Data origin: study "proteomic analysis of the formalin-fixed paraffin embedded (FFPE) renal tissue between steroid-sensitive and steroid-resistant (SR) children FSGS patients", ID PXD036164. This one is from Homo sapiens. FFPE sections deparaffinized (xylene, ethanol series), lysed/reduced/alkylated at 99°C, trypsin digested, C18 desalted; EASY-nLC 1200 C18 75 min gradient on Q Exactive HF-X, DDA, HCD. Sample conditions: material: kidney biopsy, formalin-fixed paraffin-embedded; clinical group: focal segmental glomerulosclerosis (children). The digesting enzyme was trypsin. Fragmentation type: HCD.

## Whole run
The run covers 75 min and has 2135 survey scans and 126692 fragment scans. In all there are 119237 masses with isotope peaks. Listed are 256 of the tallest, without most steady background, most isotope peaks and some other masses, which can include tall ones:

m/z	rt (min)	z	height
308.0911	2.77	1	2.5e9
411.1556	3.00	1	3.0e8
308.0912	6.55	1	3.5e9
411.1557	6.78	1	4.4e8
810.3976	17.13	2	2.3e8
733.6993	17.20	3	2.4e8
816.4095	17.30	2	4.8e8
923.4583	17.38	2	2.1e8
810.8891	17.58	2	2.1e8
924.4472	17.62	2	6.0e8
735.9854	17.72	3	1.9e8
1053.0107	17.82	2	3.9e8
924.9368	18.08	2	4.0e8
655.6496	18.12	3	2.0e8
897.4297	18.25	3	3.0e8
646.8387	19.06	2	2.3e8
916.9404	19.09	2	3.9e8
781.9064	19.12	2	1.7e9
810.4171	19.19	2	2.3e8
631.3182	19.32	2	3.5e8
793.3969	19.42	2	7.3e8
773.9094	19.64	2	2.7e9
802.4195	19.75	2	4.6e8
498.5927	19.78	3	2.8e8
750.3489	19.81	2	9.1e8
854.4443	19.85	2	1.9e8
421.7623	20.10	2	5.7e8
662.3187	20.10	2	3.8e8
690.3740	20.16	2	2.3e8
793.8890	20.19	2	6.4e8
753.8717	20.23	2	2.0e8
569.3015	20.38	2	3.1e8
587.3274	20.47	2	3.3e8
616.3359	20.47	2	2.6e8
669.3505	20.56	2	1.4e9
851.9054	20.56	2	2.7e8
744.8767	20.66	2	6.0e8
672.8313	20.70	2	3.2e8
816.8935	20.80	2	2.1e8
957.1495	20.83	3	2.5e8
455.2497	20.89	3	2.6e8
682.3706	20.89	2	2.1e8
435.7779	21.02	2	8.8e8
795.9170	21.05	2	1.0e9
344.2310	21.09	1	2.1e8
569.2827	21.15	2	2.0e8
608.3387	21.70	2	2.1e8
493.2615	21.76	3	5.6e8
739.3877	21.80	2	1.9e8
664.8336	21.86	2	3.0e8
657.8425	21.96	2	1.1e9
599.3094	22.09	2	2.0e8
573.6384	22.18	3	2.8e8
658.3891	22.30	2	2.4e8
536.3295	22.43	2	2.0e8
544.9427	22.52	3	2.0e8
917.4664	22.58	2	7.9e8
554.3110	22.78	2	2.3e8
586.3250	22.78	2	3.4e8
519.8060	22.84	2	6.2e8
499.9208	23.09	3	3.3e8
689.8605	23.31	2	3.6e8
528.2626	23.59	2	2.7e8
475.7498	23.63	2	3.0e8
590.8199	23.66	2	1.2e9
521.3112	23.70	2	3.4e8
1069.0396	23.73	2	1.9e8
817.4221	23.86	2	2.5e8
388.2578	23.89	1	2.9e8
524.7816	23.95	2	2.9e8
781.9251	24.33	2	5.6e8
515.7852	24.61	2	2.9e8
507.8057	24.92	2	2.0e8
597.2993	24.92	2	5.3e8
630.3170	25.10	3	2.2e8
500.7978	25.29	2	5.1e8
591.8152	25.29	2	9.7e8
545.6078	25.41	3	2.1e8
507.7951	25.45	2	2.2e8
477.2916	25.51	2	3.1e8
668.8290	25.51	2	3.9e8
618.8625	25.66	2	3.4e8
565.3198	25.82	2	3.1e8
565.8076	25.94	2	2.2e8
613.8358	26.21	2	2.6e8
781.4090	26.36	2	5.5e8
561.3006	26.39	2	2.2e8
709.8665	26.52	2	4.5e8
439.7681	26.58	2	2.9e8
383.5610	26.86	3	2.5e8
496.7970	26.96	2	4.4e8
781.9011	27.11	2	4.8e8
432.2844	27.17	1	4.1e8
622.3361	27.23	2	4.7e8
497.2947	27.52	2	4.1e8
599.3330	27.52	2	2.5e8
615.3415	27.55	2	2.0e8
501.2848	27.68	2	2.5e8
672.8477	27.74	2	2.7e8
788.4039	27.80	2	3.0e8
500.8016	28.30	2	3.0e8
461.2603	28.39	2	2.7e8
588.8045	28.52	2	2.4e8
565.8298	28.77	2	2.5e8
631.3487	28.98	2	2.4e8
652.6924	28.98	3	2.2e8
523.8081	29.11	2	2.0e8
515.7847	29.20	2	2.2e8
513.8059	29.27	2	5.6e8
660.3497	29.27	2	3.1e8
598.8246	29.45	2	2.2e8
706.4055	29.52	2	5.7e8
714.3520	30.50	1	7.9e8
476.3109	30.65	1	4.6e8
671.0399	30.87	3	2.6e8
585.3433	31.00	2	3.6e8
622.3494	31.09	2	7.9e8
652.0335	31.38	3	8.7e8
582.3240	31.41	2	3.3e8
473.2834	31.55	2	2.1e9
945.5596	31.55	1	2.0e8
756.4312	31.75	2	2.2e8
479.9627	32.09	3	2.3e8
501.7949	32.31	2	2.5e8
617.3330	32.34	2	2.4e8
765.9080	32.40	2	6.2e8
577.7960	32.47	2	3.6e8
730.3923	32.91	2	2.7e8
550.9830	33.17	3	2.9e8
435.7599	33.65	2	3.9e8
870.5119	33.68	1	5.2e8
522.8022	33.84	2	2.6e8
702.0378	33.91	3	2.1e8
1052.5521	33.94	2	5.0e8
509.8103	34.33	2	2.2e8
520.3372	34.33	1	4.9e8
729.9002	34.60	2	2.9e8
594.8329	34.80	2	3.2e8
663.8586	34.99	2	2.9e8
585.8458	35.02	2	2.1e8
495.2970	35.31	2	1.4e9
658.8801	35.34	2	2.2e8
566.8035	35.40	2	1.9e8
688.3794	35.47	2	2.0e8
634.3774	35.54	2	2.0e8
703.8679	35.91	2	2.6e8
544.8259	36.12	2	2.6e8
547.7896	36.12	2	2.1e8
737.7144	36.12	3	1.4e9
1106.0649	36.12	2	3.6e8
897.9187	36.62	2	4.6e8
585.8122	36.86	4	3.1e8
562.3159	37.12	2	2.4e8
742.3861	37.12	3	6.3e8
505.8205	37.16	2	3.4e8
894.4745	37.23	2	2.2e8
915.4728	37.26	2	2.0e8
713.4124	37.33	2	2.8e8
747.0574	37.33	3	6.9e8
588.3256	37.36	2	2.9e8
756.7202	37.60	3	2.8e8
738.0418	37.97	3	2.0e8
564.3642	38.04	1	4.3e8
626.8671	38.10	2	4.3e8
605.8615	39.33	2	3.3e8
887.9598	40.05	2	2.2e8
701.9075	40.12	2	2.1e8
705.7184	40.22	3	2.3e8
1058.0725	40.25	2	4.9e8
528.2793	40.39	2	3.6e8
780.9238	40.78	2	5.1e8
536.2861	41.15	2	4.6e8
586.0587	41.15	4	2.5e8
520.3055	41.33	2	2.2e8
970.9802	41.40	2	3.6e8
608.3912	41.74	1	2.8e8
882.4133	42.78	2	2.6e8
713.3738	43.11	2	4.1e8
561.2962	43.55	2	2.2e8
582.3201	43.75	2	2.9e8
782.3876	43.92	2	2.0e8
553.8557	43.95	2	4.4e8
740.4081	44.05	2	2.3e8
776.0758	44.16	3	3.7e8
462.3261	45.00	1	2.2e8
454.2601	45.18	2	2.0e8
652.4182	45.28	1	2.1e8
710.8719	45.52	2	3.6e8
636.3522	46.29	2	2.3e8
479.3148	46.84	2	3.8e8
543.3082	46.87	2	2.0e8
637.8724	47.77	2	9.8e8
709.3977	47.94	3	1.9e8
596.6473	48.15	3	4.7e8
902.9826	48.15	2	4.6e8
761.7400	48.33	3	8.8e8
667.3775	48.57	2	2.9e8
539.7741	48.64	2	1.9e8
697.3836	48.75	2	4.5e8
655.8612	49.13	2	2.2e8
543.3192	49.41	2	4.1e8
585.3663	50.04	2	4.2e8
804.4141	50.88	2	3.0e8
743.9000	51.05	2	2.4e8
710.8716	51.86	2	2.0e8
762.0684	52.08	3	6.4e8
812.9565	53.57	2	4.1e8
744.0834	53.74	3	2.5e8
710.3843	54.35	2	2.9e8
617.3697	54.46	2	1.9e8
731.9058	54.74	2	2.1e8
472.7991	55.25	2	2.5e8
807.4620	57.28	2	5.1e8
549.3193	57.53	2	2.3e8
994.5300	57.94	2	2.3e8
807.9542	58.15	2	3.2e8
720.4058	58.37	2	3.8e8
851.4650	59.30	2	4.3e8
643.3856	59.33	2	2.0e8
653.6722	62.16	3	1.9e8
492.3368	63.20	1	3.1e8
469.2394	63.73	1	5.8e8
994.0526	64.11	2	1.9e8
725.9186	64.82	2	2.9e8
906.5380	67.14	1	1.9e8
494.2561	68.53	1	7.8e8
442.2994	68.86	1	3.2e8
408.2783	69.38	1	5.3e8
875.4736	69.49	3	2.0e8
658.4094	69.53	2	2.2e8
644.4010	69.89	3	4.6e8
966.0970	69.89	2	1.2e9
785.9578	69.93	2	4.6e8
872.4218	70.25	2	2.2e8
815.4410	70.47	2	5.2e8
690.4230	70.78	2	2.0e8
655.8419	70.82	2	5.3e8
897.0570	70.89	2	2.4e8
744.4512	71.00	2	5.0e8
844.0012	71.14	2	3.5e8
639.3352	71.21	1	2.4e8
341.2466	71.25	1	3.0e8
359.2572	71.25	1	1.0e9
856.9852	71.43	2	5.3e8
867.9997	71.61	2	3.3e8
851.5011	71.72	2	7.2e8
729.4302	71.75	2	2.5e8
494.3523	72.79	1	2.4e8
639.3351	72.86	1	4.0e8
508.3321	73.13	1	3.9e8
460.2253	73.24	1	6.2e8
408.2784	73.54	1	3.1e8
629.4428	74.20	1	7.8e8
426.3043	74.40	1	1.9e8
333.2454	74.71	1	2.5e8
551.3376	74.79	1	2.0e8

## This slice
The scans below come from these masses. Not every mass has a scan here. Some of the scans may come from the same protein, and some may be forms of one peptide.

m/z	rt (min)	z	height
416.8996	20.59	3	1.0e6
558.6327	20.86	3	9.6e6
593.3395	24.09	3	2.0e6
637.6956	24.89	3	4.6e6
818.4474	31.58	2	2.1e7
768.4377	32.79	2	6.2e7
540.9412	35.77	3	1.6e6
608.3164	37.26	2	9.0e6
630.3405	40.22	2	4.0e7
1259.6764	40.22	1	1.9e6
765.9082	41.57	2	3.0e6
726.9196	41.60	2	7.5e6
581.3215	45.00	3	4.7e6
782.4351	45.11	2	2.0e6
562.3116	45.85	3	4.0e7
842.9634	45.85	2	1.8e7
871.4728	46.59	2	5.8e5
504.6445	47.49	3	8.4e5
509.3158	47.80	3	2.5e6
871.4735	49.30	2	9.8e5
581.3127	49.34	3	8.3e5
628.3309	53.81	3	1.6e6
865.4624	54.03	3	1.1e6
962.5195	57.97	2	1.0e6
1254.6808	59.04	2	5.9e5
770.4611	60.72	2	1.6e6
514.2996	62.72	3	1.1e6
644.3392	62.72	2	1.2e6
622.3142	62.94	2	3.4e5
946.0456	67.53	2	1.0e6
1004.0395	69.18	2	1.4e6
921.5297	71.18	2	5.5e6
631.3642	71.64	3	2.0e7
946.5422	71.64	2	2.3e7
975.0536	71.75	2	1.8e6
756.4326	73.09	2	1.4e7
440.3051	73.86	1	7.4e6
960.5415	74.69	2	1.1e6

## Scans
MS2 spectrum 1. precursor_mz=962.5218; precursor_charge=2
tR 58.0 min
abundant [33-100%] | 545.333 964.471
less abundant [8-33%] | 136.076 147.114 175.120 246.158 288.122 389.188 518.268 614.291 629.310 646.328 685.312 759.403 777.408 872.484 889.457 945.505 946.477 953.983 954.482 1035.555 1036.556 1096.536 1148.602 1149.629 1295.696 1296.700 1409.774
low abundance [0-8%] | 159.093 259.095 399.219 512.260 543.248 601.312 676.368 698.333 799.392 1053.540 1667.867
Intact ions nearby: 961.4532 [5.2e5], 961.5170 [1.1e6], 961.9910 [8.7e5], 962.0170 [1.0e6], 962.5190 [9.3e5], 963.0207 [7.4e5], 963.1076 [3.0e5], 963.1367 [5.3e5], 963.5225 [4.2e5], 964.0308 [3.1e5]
Suggested sequence: KEEELFLYLLQSGQAR, probability 0.99
Ion assignments: 136.076 Y immonium | 175.120 y1 | 246.158 y2 | 518.268 y5 | 629.310 b5 | 646.328 y6 | 759.403 y7 | 872.484 y8 | 889.457 b7 | 953.983 p-NH3(2+) | 954.482 p-NH3(2+) M+1 | 1035.555 y9 | 1036.556 y9 M+1 | 1148.602 b9-NH3 | 1295.696 y11

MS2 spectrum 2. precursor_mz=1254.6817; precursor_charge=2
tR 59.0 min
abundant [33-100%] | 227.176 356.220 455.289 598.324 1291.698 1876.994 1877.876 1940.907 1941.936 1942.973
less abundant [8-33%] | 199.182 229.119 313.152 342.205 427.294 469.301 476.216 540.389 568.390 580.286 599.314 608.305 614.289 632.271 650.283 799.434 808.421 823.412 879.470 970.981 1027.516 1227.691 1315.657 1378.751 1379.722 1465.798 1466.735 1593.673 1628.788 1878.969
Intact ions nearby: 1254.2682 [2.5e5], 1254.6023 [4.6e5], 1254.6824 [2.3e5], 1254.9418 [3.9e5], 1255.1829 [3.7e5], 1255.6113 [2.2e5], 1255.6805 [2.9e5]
Suggested sequence: LLEVIPSQYSSPTTIATVM[+15.9949]NLSK, probability 0.90
Ion assignments: 199.182 a2 | 227.176 b2 | 313.152 internal PSQ | 342.205 internal LEV | 356.220 b3 | 427.294 a4 | 455.289 b4 | 476.216 internal PSQY | 608.305 y5 | 650.283 internal PSQYSS | 808.421 y7 | 879.470 y8 | 970.981 y18(2+) | 1027.516 y19(2+) | 1227.691 y12-CH4SO | 1291.698 y12 | 1378.751 y13 | 1628.788 y15

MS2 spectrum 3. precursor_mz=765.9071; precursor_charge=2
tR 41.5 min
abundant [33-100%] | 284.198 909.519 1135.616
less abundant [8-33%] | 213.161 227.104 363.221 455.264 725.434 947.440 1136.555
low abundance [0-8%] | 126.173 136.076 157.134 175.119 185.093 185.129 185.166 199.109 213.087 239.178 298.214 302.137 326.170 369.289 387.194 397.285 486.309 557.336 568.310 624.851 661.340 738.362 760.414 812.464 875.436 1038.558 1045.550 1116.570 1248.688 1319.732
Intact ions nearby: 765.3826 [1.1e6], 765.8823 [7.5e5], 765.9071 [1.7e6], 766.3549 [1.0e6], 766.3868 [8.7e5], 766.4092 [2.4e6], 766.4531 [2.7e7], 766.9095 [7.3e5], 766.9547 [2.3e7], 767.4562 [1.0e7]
Suggested sequence: VSDLAGLDVGWK[+27.9949]SR, probability 0.40
Ion assignments: 175.119 y1 | 302.137 b3 | 661.340 y5 | 760.414 y6 | 875.436 y7 | 1045.550 y9 | 1116.570 y10

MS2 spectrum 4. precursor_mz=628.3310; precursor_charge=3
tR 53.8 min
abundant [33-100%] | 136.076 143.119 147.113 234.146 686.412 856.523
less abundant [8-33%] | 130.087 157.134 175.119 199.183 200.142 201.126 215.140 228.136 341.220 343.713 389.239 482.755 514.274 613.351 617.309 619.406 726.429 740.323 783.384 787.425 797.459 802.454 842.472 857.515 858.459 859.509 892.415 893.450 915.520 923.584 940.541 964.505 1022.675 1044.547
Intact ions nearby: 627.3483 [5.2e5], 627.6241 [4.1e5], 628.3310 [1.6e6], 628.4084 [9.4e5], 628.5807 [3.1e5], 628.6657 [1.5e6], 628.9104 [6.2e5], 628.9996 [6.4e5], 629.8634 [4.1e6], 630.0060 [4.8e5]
Suggested sequence: GGPM[+15.9949]FYASTVGLPTVLEK, probability 0.60
Ion assignments: 130.087 y1-NH3 | 136.076 Y immonium | 147.113 y1 | 343.713 y6(2+) | 389.239 y3 | 686.412 y6 | 740.323 b7 | 856.523 y8

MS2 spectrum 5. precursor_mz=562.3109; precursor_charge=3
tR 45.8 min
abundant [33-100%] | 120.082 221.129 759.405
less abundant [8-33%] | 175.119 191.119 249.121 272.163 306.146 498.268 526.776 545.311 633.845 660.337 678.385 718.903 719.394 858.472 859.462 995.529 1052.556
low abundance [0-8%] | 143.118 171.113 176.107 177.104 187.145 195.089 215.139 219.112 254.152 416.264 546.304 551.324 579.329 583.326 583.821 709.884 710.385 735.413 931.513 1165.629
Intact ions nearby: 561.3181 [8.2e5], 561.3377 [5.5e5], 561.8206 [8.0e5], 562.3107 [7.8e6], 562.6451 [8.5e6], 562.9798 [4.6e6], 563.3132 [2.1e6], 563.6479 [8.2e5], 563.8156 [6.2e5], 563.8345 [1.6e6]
Suggested sequence: TFGLTLGHVVDEIQR, probability 0.99
Ion assignments: 120.082 F immonium | 143.118 internal GL-CO | 171.113 internal GL | 175.119 y1 | 187.145 internal LT-CO | 195.089 internal GH | 215.139 internal LT | 221.129 a2 | 249.121 b2 | 254.152 internal GLT-H2O | 272.163 internal GLT | 306.146 b3 | 416.264 y3 | 498.268 y8(2+) | 526.776 y9(2+) | 545.311 y4 | 583.326 y10(2+) | 633.845 y11(2+) | 660.337 y5 | 709.884 y13-H2O(2+) | 710.385 y13-NH3(2+) | 718.903 y13(2+) | 759.405 y6 | 858.472 y7 | 995.529 y8 | 1052.556 y9 | 1165.629 y10

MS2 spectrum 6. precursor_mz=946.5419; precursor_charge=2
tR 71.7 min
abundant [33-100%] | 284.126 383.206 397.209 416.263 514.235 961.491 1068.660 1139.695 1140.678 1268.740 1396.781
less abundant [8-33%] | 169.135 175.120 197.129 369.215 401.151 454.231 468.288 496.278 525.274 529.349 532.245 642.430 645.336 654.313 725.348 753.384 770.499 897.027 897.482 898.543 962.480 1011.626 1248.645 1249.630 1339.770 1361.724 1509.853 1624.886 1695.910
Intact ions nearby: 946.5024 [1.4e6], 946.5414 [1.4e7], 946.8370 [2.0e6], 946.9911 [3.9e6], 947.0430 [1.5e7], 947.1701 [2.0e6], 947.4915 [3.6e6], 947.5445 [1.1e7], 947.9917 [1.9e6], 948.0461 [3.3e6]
Suggested sequence: VPADLGAEAGLQQLLGALR, probability 0.99
Ion assignments: 169.135 a2 | 175.120 y1 | 197.129 b2 | 284.126 internal PAD | 397.209 internal PADL | 416.263 y4 | 454.231 internal PADLG | 496.278 b5 | 529.349 y5 | 642.430 y6 | 753.384 b8 | 770.499 y7 | 898.543 y8 | 1011.626 y9 | 1068.660 y10 | 1139.695 y11 | 1268.740 y12 | 1339.770 y13 | 1396.781 y14 | 1509.853 y15 | 1624.886 y16 | 1695.910 y17

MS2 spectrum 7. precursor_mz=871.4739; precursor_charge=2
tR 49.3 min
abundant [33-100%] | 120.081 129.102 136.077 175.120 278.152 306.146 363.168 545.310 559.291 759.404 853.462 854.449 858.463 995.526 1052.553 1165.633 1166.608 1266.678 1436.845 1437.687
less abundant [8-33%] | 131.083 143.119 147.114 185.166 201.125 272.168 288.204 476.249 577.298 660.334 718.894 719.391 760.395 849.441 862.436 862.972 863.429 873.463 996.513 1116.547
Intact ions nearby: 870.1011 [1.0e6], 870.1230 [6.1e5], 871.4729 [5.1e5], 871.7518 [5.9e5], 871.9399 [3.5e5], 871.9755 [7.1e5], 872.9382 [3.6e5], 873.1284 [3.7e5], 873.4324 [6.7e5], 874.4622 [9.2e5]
Compared with scan 5, the neutral mass is about 57.02 Da heavier. Recurring here: that scan's y4, y5, y6, y7, y8, y9, y10 and y13(2+). Moved by the same mass: that scan's b2 to 306.146, b3 to 363.168.
Suggested sequence: [+57.0215]-TFGLTLGHVVDEIQR, probability 0.70
Ion assignments: 120.081 F immonium | 131.083 a1 | 175.120 y1 | 278.152 a2 | 306.146 b2 | 363.168 b3 | 476.249 b4 | 545.310 y4 | 559.291 b5-H2O | 577.298 b5 | 660.334 y5 | 718.894 y13(2+) | 719.391 y13(2+) M+1 | 759.404 y6 | 858.463 y7 | 995.526 y8 | 1052.553 y9 | 1165.633 y10 | 1266.678 y11

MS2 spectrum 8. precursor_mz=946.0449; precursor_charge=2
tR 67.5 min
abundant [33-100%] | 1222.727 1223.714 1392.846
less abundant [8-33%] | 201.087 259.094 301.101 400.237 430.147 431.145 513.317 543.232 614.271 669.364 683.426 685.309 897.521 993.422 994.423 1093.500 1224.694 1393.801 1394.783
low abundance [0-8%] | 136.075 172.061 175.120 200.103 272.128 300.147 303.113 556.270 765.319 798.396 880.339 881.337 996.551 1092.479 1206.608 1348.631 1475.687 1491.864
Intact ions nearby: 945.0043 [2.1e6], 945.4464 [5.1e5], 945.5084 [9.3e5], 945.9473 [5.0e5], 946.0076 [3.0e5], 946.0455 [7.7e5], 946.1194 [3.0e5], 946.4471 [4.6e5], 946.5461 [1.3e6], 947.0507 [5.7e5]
Suggested sequence: AEAQVGLPEVTLGLLPGAR, probability 0.99
Ion assignments: 175.120 y1 | 201.087 b2 | 272.128 b3 | 400.237 y4 | 513.317 y5 | 556.270 b6 | 669.364 b7 | 683.426 y7 | 1222.727 y12 | 1392.846 y14 | 1491.864 b15

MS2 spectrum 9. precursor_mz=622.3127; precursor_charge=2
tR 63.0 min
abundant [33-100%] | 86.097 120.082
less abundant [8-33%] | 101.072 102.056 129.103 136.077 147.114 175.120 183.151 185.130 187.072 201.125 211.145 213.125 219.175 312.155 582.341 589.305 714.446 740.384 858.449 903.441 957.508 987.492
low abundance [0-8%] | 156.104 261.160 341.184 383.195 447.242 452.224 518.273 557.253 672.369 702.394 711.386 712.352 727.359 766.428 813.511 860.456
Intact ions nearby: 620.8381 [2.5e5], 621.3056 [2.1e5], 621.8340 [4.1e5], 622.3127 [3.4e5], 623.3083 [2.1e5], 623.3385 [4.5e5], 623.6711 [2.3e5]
Suggested sequence: [+27.9949]-ALQYAFFAER, probability 0.25
Ion assignments: 86.097 L/I immonium | 101.072 Q immonium | 102.056 E immonium | 120.082 F immonium | 136.077 Y immonium | 175.120 y1 | 185.130 a2 | 213.125 b2 | 341.184 b3 | 452.224 y7(2+) | 740.384 y6 | 903.441 y7

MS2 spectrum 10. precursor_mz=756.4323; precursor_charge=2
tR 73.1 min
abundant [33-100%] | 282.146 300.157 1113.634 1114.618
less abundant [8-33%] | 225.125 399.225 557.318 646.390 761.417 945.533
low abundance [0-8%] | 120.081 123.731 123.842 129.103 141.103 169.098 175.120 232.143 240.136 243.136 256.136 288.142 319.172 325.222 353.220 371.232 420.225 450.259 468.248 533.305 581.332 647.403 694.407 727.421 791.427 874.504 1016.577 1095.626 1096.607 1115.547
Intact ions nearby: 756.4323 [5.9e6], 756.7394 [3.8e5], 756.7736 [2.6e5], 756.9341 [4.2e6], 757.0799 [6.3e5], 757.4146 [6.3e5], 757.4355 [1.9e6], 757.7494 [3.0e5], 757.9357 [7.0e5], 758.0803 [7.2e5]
Suggested sequence: [+27.9949]-LTGVPAALDLITSGR, probability 0.90
Ion assignments: 141.103 internal PA-CO | 169.098 internal PA | 175.120 y1 | 225.125 b2-H2O | 232.143 y2 | 240.136 internal PAA | 243.136 b2 | 282.146 b3-H2O | 300.157 b3 | 319.172 y3 | 353.220 internal PAAL | 371.232 a4 | 399.225 b4 | 420.225 y4 | 468.248 internal PAALD | 533.305 y5 | 557.318 y11(2+) | 581.332 internal PAALDL | 646.390 y6 | 761.417 y7 | 874.504 y8 | 945.533 y9 | 1016.577 y10 | 1095.626 y11-H2O | 1096.607 y11-NH3 | 1113.634 y11

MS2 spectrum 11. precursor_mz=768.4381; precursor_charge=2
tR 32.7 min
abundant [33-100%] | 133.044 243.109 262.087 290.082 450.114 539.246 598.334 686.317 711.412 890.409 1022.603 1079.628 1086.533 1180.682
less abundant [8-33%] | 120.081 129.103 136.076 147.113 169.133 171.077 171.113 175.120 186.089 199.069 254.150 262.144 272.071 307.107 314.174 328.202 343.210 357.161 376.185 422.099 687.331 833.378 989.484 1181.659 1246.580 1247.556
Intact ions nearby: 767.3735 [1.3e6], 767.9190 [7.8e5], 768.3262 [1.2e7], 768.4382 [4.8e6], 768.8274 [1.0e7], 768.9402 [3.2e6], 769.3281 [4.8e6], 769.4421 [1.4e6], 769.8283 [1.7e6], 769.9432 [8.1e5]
Suggested sequence: GQGLTGPTLLPGTPAR, probability 0.99
Ion assignments: 175.120 y1 | 186.089 b2 | 243.109 b3 | 343.210 y3 | 598.334 y6 | 711.412 y7 | 1022.603 y10 | 1079.628 y11 | 1180.682 y12
Probable co-eluting peptide: C[+57.0215]EC[+57.0215]PVGFFYNDK, 2+, precursor 768.33. Ions: 147.113 y1 | 290.082 b2 | 376.185 y3 | 450.114 b3 | 539.246 y4 | 686.317 y5 | 890.409 y7 | 989.484 y8 | 1086.533 y9

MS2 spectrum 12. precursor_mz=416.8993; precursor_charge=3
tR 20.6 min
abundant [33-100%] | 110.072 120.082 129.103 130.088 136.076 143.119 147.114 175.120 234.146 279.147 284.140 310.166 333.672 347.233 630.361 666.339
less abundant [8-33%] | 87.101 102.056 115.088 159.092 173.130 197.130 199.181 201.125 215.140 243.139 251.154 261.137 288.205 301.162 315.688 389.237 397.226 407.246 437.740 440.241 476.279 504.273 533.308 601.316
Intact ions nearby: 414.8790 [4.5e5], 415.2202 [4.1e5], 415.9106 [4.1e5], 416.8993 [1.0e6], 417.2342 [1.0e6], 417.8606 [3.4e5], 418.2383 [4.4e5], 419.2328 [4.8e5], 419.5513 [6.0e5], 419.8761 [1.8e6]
Suggested sequence: [+27.9949]-IHKPDPWLSK, probability 0.85
Ion assignments: 110.072 H immonium | 129.103 y1-H2O | 130.088 y1-NH3 | 147.114 y1 | 159.092 W immonium | 173.130 internal LS-CO | 201.125 internal LS | 234.146 y2 | 251.154 a2 | 261.137 b2-H2O | 279.147 b2 | 284.140 internal PW | 301.162 b5-H2O(2+) | 310.166 b5(2+) | 315.688 y5(2+) | 347.233 y3 | 389.237 b3-H2O | 397.226 internal PWL | 407.246 b3 | 533.308 y4 | 601.316 b5-H2O | 630.361 y5

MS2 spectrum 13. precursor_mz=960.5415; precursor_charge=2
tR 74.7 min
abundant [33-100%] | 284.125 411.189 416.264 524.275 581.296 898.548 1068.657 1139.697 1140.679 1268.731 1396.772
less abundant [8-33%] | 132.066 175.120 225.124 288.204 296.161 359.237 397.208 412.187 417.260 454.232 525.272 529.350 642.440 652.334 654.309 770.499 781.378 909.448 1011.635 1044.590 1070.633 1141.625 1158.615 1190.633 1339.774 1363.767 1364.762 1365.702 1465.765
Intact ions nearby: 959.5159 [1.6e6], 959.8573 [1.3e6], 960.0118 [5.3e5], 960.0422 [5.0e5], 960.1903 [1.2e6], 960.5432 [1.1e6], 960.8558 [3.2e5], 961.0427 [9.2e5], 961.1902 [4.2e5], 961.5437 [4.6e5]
Relative to scan 6, this peptide measures about 28.00 Da heavier. The peaks in common include that scan's y6, y7, y8, y9, y10, y11, y12 and y13. Moved by the same mass: that scan's b2 to 225.124, b5 to 524.275, b8 to 781.378.
Suggested sequence: [+27.9949]-VPADLGAEAGLQQLLGALR, probability 0.90
Ion assignments: 175.120 y1 | 225.124 b2 | 284.125 internal PAD | 288.204 y2 | 296.161 b3 | 359.237 y3 | 397.208 internal PADL | 411.189 b4 | 416.264 y4 | 454.232 internal PADLG | 524.275 b5 | 525.272 internal PADLGA | 529.350 y5 | 581.296 b6 | 642.440 y6 | 652.334 b7 | 770.499 y7 | 781.378 b8 | 898.548 y8 | 1011.635 y9 | 1068.657 y10 | 1139.697 y11 | 1268.731 y12 | 1339.774 y13

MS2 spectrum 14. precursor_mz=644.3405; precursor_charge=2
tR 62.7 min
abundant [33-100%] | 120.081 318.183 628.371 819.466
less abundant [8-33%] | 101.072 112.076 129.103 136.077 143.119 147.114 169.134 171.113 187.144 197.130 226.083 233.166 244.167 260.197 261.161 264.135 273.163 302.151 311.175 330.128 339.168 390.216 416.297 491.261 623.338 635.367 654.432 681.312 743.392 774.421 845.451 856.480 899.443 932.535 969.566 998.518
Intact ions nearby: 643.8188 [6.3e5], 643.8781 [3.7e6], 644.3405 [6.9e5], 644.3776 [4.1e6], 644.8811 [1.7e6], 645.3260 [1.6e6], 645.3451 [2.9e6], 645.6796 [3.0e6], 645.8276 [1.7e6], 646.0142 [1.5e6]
Suggested sequence: [+27.9949]-VSDLAGLDVGWK, probability 0.40
Ion assignments: 129.103 y1-H2O | 147.114 y1 | 330.128 b3 | 390.216 y3 | 774.421 y7 | 845.451 y8

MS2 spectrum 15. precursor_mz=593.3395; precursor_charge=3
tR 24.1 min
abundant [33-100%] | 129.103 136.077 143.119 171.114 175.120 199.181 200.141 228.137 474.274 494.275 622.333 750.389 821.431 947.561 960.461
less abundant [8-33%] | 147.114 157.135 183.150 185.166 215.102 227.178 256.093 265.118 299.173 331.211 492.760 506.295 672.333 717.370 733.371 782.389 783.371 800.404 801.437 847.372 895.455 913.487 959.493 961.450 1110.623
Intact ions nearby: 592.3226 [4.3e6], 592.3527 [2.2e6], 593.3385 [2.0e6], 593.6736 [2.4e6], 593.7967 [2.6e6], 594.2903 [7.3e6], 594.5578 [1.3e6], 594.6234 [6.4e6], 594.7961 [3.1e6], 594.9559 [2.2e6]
Suggested sequence: AVQAAVQYPYEVGIK[+14.0157]K, probability 0.25 / AVQAAVQYPYE[+14.0157]VGIKK, probability 0.10
These differ only in where the modification sits.
Ion assignments for the first candidate: 129.103 y1-H2O | 136.077 Y immonium | 143.119 a2 | 147.114 y1 | 171.114 b2 | 299.173 b3 | 947.561 y8 | 1110.623 y9

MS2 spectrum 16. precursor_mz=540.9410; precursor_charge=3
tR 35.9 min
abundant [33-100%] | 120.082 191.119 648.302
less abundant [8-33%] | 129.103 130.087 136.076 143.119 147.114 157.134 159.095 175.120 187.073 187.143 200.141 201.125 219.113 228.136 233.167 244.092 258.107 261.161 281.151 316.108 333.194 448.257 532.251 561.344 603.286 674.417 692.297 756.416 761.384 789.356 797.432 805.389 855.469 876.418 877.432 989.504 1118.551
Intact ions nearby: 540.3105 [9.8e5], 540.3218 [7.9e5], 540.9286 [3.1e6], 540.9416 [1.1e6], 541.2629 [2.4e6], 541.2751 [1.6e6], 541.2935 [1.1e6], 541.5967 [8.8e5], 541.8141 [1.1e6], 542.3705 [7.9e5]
Suggested sequence: AFGGGLELALGC[+57.0215]HYR, probability 0.99
Ion assignments: 120.082 F immonium | 136.076 Y immonium | 175.120 y1 | 191.119 a2 | 219.113 b2 | 228.136 internal GGL | 692.297 y5 | 805.389 y6 | 876.418 y7 | 989.504 y8 | 1118.551 y9

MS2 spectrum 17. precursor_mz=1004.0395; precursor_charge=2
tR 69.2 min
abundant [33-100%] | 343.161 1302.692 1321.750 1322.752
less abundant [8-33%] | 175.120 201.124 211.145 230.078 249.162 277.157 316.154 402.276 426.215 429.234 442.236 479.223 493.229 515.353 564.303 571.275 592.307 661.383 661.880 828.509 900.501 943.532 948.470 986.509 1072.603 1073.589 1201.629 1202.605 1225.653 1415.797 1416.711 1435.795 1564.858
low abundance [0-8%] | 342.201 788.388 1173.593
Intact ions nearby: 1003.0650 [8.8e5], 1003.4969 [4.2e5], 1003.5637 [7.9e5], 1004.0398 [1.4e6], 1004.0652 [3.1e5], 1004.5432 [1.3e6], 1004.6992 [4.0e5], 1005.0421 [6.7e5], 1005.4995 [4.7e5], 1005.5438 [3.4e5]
Suggested sequence: unidentified

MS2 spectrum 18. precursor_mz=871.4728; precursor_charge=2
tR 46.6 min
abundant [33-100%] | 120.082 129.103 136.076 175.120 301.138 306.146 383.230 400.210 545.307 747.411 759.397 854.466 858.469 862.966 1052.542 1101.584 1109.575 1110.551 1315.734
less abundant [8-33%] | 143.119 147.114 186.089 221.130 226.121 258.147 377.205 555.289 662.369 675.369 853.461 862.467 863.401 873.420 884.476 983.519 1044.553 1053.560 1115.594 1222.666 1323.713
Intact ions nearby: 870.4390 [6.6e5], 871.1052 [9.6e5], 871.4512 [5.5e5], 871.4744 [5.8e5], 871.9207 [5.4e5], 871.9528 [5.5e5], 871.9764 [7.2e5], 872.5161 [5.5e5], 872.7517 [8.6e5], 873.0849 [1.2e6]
Against scan 5, the neutral mass is about 57.02 Da heavier. The peaks in common include scan 5's b3, y1, y4, y6 and y7. Moved by the same mass, divided by the ion's charge: that scan's y8 to 1052.542, y9 to 1109.575, y9(2+) to 555.289, y10 to 1222.666, y13(2+) to 747.411.
Suggested sequence: TFGLTLGH[+57.0215]VVDEIQR, probability 0.90
Ion assignments: 120.082 F immonium | 175.120 y1 | 221.130 a2 | 306.146 b3 | 545.307 y4 | 555.289 y9(2+) | 747.411 y13(2+) | 759.397 y6 | 858.469 y7 | 862.467 p-H2O(2+) | 862.966 p-NH3(2+) | 884.476 b8 | 983.519 b9 | 1052.542 y8 | 1109.575 y9 | 1222.666 y10 | 1323.713 y11

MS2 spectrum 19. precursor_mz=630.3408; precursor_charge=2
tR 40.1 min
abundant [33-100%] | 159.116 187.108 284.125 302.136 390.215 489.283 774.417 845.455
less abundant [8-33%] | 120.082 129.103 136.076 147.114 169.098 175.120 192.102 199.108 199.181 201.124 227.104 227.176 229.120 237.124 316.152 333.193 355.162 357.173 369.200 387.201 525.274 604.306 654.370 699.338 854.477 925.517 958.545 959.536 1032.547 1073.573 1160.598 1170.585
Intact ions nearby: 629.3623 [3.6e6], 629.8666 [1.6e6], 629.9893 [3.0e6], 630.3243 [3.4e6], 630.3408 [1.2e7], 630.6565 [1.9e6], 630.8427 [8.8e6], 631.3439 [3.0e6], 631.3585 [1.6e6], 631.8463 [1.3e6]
Suggested sequence: VSDLAGLDVGWK, probability 0.99
Ion assignments: 129.103 y1-H2O | 147.114 y1 | 169.098 b2-H2O | 187.108 b2 | 201.124 internal DL-CO | 229.120 internal DL | 284.125 b3-H2O | 302.136 b3 | 316.152 internal SDL | 333.193 y2 | 390.215 y3 | 489.283 y4 | 525.274 b6-H2O | 604.306 y5 | 774.417 y7 | 845.455 y8 | 958.545 y9 | 1073.573 y10 | 1160.598 y11

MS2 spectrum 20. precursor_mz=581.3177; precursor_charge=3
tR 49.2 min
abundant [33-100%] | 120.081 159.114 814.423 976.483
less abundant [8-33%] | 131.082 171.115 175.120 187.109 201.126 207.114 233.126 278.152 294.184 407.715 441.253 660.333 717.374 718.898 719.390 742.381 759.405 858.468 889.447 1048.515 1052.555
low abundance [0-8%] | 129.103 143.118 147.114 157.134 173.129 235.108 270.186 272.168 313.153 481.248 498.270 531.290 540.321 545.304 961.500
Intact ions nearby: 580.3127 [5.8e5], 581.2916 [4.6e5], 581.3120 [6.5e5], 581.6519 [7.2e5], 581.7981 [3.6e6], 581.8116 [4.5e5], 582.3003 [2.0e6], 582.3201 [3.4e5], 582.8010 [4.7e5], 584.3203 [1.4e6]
Same neutral mass as scan 18, in a different charge state, but 3 min later. A modification may sit on another residue here, which would move the fragments between the two sites. Recurring here: scan 18's y1, y4, y6 and y7.
Suggested sequence: [+57.0215]-TFGLTLGHVVDEIQR, probability 0.65
Ion assignments: 120.081 F immonium | 131.082 a1 | 175.120 y1 | 278.152 a2 | 498.270 y8(2+) | 545.304 y4 | 660.333 y5 | 718.898 y13(2+) | 742.381 y6-NH3 | 759.405 y6 | 858.468 y7 | 1052.555 y9

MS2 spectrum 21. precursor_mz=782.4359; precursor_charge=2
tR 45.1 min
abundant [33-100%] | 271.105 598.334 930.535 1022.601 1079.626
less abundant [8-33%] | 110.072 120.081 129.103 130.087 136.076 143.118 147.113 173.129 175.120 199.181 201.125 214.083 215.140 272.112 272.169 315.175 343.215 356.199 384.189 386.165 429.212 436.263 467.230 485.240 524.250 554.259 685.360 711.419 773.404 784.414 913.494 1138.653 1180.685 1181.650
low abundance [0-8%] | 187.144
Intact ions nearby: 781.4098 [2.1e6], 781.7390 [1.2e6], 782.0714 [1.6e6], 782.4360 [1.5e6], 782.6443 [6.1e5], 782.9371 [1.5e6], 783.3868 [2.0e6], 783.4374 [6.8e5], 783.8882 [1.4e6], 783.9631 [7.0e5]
Against scan 11, this peptide measures about 28.00 Da heavier. The peaks in common include scan 11's y1, y3, y6, y7, y10, y11 and y12. Shifted by that mass: that scan's b2 to 214.083, b3 to 271.105.
Suggested sequence: [+27.9949]-GQGLTGPTLLPGTPAR, probability 0.85
Ion assignments: 175.120 y1 | 187.144 internal LT-CO | 214.083 b2 | 215.140 internal LT | 271.105 b3 | 343.215 y3 | 384.189 b4 | 467.230 b5-H2O | 485.240 b5 | 524.250 b6-H2O | 598.334 y6 | 711.419 y7 | 1022.601 y10 | 1079.626 y11 | 1180.685 y12

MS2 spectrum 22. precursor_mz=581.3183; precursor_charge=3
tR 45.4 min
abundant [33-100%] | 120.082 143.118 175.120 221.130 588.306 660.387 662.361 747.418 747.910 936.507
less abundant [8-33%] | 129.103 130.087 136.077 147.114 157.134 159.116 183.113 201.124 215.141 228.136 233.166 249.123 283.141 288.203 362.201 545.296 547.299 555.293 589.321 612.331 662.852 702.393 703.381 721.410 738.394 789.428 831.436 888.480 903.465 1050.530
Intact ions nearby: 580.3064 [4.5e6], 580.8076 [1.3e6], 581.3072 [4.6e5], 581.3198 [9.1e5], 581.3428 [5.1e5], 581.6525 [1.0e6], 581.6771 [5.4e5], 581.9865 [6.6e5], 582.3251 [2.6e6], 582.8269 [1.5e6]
Suggested sequence: TFGLTLGH[+57.0215]VVDEIQR, probability 0.30
Ion assignments: 120.082 F immonium | 175.120 y1 | 221.130 a2 | 249.123 b2 | 545.296 y4 | 555.293 y9(2+) | 662.361 y11(2+) | 738.394 y13-H2O(2+) | 747.418 y13(2+)

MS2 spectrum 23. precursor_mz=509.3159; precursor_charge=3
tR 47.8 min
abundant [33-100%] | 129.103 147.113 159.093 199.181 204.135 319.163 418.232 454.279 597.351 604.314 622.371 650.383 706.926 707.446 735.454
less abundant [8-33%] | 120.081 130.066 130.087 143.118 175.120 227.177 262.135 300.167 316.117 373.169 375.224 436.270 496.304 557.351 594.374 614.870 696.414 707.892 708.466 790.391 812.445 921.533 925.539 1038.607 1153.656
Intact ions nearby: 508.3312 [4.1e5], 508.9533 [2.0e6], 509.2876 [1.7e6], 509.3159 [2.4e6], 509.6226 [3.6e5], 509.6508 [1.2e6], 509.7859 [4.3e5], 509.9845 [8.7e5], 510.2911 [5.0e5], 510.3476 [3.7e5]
Suggested sequence: ILADEALK[+14.0157]LGILDK, probability 0.60 / ILADE[+14.0157]ALKLGILDK, probability 0.25
These differ only in where the modification sits.
Ion assignments for the first candidate: 129.103 y1-H2O | 130.087 y1-NH3 | 147.113 y1 | 199.181 a2 | 227.177 b2 | 316.117 internal ADE | 375.224 y3 | 557.351 y10(2+) | 614.870 y11(2+) | 650.383 y12(2+) | 706.926 y13(2+)

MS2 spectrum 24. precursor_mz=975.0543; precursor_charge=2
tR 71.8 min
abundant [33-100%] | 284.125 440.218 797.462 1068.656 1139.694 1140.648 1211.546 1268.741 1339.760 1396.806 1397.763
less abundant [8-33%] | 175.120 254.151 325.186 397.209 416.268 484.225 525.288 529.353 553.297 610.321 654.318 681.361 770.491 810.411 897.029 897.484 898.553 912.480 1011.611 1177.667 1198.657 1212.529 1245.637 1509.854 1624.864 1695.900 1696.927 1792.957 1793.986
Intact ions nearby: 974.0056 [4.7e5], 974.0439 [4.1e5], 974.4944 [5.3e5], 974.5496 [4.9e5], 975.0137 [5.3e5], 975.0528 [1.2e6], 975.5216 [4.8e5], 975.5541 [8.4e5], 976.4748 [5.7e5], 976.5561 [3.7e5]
Against scan 6, this peptide measures about 57.02 Da heavier. Recurring here: scan 6's y7, y8, y10, y11, y12, y13, y14 and y15. Shifted by that mass: that scan's b2 to 254.151, b5 to 553.297, b8 to 810.411.
Suggested sequence: [+57.0215]-VPADLGAEAGLQQLLGALR, probability 0.85
Ion assignments: 175.120 y1 | 254.151 b2 | 284.125 internal PAD | 325.186 b3 | 397.209 internal PADL | 416.268 y4 | 440.218 b4 | 529.353 y5 | 553.297 b5 | 610.321 b6 | 681.361 b7 | 770.491 y7 | 810.411 b8 | 898.553 y8 | 1068.656 y10 | 1139.694 y11 | 1268.741 y12 | 1339.760 y13 | 1396.806 y14 | 1509.854 y15 | 1792.957 y18

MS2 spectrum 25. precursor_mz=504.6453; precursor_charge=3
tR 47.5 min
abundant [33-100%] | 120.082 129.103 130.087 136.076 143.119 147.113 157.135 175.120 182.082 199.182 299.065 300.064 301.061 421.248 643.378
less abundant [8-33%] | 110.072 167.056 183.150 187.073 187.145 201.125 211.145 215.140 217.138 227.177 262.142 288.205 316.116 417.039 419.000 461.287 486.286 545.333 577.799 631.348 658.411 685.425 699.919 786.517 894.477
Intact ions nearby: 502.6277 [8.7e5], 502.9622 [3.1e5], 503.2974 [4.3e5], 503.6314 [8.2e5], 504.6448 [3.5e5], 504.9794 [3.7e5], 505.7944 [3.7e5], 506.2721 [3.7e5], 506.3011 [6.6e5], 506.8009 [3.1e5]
Suggested sequence: ILADEALKLGILDK, probability 0.99
Ion assignments: 129.103 y1-H2O | 130.087 y1-NH3 | 147.113 y1 | 199.182 a2 | 227.177 b2 | 262.142 y2 | 316.116 internal ADE | 545.333 y5 | 643.378 y12(2+) | 658.411 y6 | 699.919 y13(2+) | 786.517 y7

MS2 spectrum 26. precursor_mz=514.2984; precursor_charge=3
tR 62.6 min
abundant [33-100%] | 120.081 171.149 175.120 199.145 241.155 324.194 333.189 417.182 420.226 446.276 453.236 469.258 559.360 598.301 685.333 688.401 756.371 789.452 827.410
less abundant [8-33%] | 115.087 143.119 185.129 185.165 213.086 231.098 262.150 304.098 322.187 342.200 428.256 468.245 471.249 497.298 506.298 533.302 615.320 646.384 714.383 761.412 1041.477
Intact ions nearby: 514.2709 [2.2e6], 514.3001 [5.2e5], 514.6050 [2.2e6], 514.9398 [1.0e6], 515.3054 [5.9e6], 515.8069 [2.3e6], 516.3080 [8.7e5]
Suggested sequence: [+57.0215]-LTGVPAALDLITSGR, probability 0.40
Ion assignments: 143.119 a1 | 175.120 y1 | 420.226 y4 | 428.256 b4 | 533.302 y5 | 646.384 y6 | 761.412 y7

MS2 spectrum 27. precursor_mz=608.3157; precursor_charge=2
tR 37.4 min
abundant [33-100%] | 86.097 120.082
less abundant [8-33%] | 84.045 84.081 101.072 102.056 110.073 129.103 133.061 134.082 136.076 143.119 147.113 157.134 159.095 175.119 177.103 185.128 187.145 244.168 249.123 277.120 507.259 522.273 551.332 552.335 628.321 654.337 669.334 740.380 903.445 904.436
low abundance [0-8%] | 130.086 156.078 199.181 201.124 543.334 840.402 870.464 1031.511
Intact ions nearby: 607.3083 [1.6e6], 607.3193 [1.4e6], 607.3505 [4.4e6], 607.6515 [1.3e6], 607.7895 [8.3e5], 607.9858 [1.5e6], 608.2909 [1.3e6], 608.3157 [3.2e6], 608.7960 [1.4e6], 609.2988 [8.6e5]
Suggested sequence: ALQYAFFAER, probability 0.99
Ion assignments: 84.045 E-H2O immonium | 86.097 L/I immonium | 101.072 Q immonium | 102.056 E immonium | 120.082 F immonium | 136.076 Y immonium | 157.134 a2 | 175.119 y1 | 185.128 b2 | 507.259 y8-H2O(2+) | 522.273 y4 | 669.334 y5 | 740.380 y6 | 903.445 y7 | 1031.511 y8

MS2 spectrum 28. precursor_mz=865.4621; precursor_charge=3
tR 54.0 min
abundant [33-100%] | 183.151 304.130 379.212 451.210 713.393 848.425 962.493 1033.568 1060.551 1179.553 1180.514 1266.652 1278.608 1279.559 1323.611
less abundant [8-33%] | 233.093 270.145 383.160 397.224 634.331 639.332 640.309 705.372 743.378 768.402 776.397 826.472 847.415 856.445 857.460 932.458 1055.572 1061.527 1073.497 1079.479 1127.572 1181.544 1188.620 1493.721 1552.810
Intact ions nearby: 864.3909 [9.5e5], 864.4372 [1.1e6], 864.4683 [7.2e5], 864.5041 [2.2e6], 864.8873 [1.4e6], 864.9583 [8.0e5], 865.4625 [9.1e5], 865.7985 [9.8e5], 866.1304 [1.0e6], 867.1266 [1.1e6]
Suggested sequence: FKPLWIEEPTSPDDILGHATISK, probability 0.60
Ion assignments: 713.393 y7 | 776.397 y15(2+) | 826.472 y8 | 1266.652 y12

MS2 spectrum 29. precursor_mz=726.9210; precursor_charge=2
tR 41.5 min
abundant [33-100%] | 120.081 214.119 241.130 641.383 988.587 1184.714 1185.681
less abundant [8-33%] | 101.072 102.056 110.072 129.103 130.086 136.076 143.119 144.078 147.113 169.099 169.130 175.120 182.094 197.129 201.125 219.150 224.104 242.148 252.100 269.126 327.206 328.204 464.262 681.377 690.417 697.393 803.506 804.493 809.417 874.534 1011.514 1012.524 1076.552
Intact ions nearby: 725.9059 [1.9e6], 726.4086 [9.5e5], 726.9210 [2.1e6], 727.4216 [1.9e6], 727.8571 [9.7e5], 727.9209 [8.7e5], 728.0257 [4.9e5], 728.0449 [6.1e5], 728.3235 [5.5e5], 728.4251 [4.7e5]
Suggested sequence: [+57.0215]-NPPVNAISTTLLR, probability 0.75
Ion assignments: 144.078 a1 | 175.120 y1 | 197.129 internal PV | 201.125 internal IS | 214.119 internal VN | 241.130 a2 | 252.100 b2-NH3 | 269.126 b2 | 641.383 y12(2+) | 690.417 y6 | 803.506 y7 | 874.534 y8 | 988.587 y9 | 1184.714 y11

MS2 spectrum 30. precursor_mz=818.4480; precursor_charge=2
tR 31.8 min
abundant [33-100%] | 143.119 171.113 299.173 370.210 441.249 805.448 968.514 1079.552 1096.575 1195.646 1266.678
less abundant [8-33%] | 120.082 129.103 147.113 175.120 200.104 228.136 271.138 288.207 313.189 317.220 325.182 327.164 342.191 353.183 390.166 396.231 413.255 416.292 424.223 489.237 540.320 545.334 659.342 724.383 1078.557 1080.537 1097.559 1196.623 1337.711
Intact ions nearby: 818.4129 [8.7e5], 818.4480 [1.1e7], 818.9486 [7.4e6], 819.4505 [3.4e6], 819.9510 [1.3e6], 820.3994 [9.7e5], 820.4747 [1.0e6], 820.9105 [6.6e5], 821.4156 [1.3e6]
Suggested sequence: AVQAAVQYPYEVGIK, probability 0.99
Ion assignments: 129.103 y1-H2O | 143.119 a2 | 147.113 y1 | 171.113 b2 | 200.104 internal QA | 228.136 internal VQ | 299.173 b3 | 317.220 y3 | 353.183 b4-NH3 | 370.210 b4 | 390.166 internal PYE | 413.255 a5 | 416.292 y4 | 424.223 b5-NH3 | 441.249 b5 | 489.237 internal PYEV | 540.320 b6 | 545.334 y5 | 659.342 internal PYEVGI | 724.383 y13-H2O(2+) | 805.448 y7 | 968.514 y8 | 1078.557 y9-H2O | 1079.552 y9-NH3 | 1096.575 y9 | 1195.646 y10 | 1266.678 y11 | 1337.711 y12

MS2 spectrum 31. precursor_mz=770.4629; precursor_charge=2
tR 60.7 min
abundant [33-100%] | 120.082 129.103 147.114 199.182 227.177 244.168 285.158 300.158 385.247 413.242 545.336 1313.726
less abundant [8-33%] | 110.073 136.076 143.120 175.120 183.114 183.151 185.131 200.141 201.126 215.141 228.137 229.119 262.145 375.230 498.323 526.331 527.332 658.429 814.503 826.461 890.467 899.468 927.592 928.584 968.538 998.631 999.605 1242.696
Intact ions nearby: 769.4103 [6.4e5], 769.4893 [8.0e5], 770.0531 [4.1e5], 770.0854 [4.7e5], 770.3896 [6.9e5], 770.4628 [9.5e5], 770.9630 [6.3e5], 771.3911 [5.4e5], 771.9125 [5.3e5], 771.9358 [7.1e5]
Against scan 25, this peptide measures about 28.00 Da heavier. Shared peaks include scan 25's b2, y1, y2 and y5. Shifted by that mass: scan 25's y7 to 814.503.
Suggested sequence: ILADEALK[+27.9949]LGILDK, probability 0.90
Ion assignments: 129.103 y1-H2O | 147.114 y1 | 185.131 internal LA | 199.182 a2 | 201.126 internal LD-CO | 227.177 b2 | 229.119 internal LD | 262.145 y2 | 300.158 internal LAD | 375.230 y3 | 385.247 a4 | 413.242 b4 | 527.332 y5-H2O | 545.336 y5 | 658.429 y6 | 814.503 y7 | 927.592 y8 | 998.631 y9 | 1242.696 y11 | 1313.726 y12

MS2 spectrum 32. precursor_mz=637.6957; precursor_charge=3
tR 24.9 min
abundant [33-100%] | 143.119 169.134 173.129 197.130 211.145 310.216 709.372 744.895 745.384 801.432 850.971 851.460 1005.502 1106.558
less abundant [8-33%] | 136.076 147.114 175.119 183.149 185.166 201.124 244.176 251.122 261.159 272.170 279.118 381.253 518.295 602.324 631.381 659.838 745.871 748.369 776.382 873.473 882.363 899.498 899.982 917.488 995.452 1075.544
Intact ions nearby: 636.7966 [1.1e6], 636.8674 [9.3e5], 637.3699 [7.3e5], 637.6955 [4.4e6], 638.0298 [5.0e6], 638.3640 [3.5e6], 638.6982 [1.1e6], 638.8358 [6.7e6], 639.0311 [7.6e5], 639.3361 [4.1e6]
Suggested sequence: unknown

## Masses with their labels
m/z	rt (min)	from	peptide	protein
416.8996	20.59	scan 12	[+27.9949]-IHKPDPWLSK	EHHADH
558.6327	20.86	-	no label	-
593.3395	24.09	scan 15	AVQAAVQYPYEVGIK[+14.0157]K (only a guess)	EHHADH, if the peptide is right
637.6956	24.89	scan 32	no label	-
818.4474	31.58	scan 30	AVQAAVQYPYEVGIK	EHHADH
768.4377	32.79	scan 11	GQGLTGPTLLPGTPAR	EHHADH
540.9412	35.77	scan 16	AFGGGLELALGC[+57.0215]HYR	EHHADH
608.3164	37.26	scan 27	ALQYAFFAER	EHHADH
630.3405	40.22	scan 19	VSDLAGLDVGWK	EHHADH
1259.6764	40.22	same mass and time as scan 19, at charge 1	VSDLAGLDVGWK	EHHADH
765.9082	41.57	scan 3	VSDLAGLDVGWK[+27.9949]SR (only a guess)	EHHADH, if the peptide is right
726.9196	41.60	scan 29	[+57.0215]-NPPVNAISTTLLR (uncertain)	EHHADH, if the peptide is right
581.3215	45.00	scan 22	TFGLTLGH[+57.0215]VVDEIQR (only a guess)	EHHADH, if the peptide is right
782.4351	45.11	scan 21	[+27.9949]-GQGLTGPTLLPGTPAR	EHHADH
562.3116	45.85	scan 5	TFGLTLGHVVDEIQR	EHHADH
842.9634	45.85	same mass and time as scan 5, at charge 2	TFGLTLGHVVDEIQR	EHHADH
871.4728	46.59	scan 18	TFGLTLGH[+57.0215]VVDEIQR	EHHADH
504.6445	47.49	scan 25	ILADEALKLGILDK	EHHADH
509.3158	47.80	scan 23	ILADEALK[+14.0157]LGILDK (uncertain)	EHHADH, if the peptide is right
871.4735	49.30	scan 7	[+57.0215]-TFGLTLGHVVDEIQR (uncertain)	EHHADH, if the peptide is right
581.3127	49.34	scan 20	[+57.0215]-TFGLTLGHVVDEIQR (uncertain)	EHHADH, if the peptide is right
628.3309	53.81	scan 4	GGPM[+15.9949]FYASTVGLPTVLEK (uncertain)	EHHADH, if the peptide is right
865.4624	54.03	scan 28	FKPLWIEEPTSPDDILGHATISK (uncertain)	ENOSF1, if the peptide is right
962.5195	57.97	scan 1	KEEELFLYLLQSGQAR	EHHADH
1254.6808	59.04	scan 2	LLEVIPSQYSSPTTIATVM[+15.9949]NLSK	EHHADH
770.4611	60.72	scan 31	ILADEALK[+27.9949]LGILDK	EHHADH
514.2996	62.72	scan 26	[+57.0215]-LTGVPAALDLITSGR (only a guess)	EHHADH, if the peptide is right
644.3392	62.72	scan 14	[+27.9949]-VSDLAGLDVGWK (only a guess)	EHHADH, if the peptide is right
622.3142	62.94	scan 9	[+27.9949]-ALQYAFFAER (only a guess)	EHHADH, if the peptide is right
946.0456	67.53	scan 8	AEAQVGLPEVTLGLLPGAR	EHHADH
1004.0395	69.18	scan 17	no label	-
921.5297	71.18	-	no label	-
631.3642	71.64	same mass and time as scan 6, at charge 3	VPADLGAEAGLQQLLGALR	SPR
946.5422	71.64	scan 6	VPADLGAEAGLQQLLGALR	SPR
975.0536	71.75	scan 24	[+57.0215]-VPADLGAEAGLQQLLGALR	SPR
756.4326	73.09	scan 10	[+27.9949]-LTGVPAALDLITSGR	EHHADH
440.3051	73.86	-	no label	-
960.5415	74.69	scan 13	[+27.9949]-VPADLGAEAGLQQLLGALR	SPR

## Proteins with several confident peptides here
- Scans 1, 2, 5, 8, 10, 11, 12, 16, 18, 19, 21, 25, 27, 30 and 31: 12 peptides of Peroxisomal bifunctional enzyme (EHHADH, Q08426). These scans cover residues 71-85, 98-112, 116-134, 142-156, 158-171, 236-276, 442-464, 521-532, 536-551 and 589-598 of its 723 residues. Scans 3, 4, 7, 9, 14, 15, 20, 22, 23, 26 and 29 may belong here too.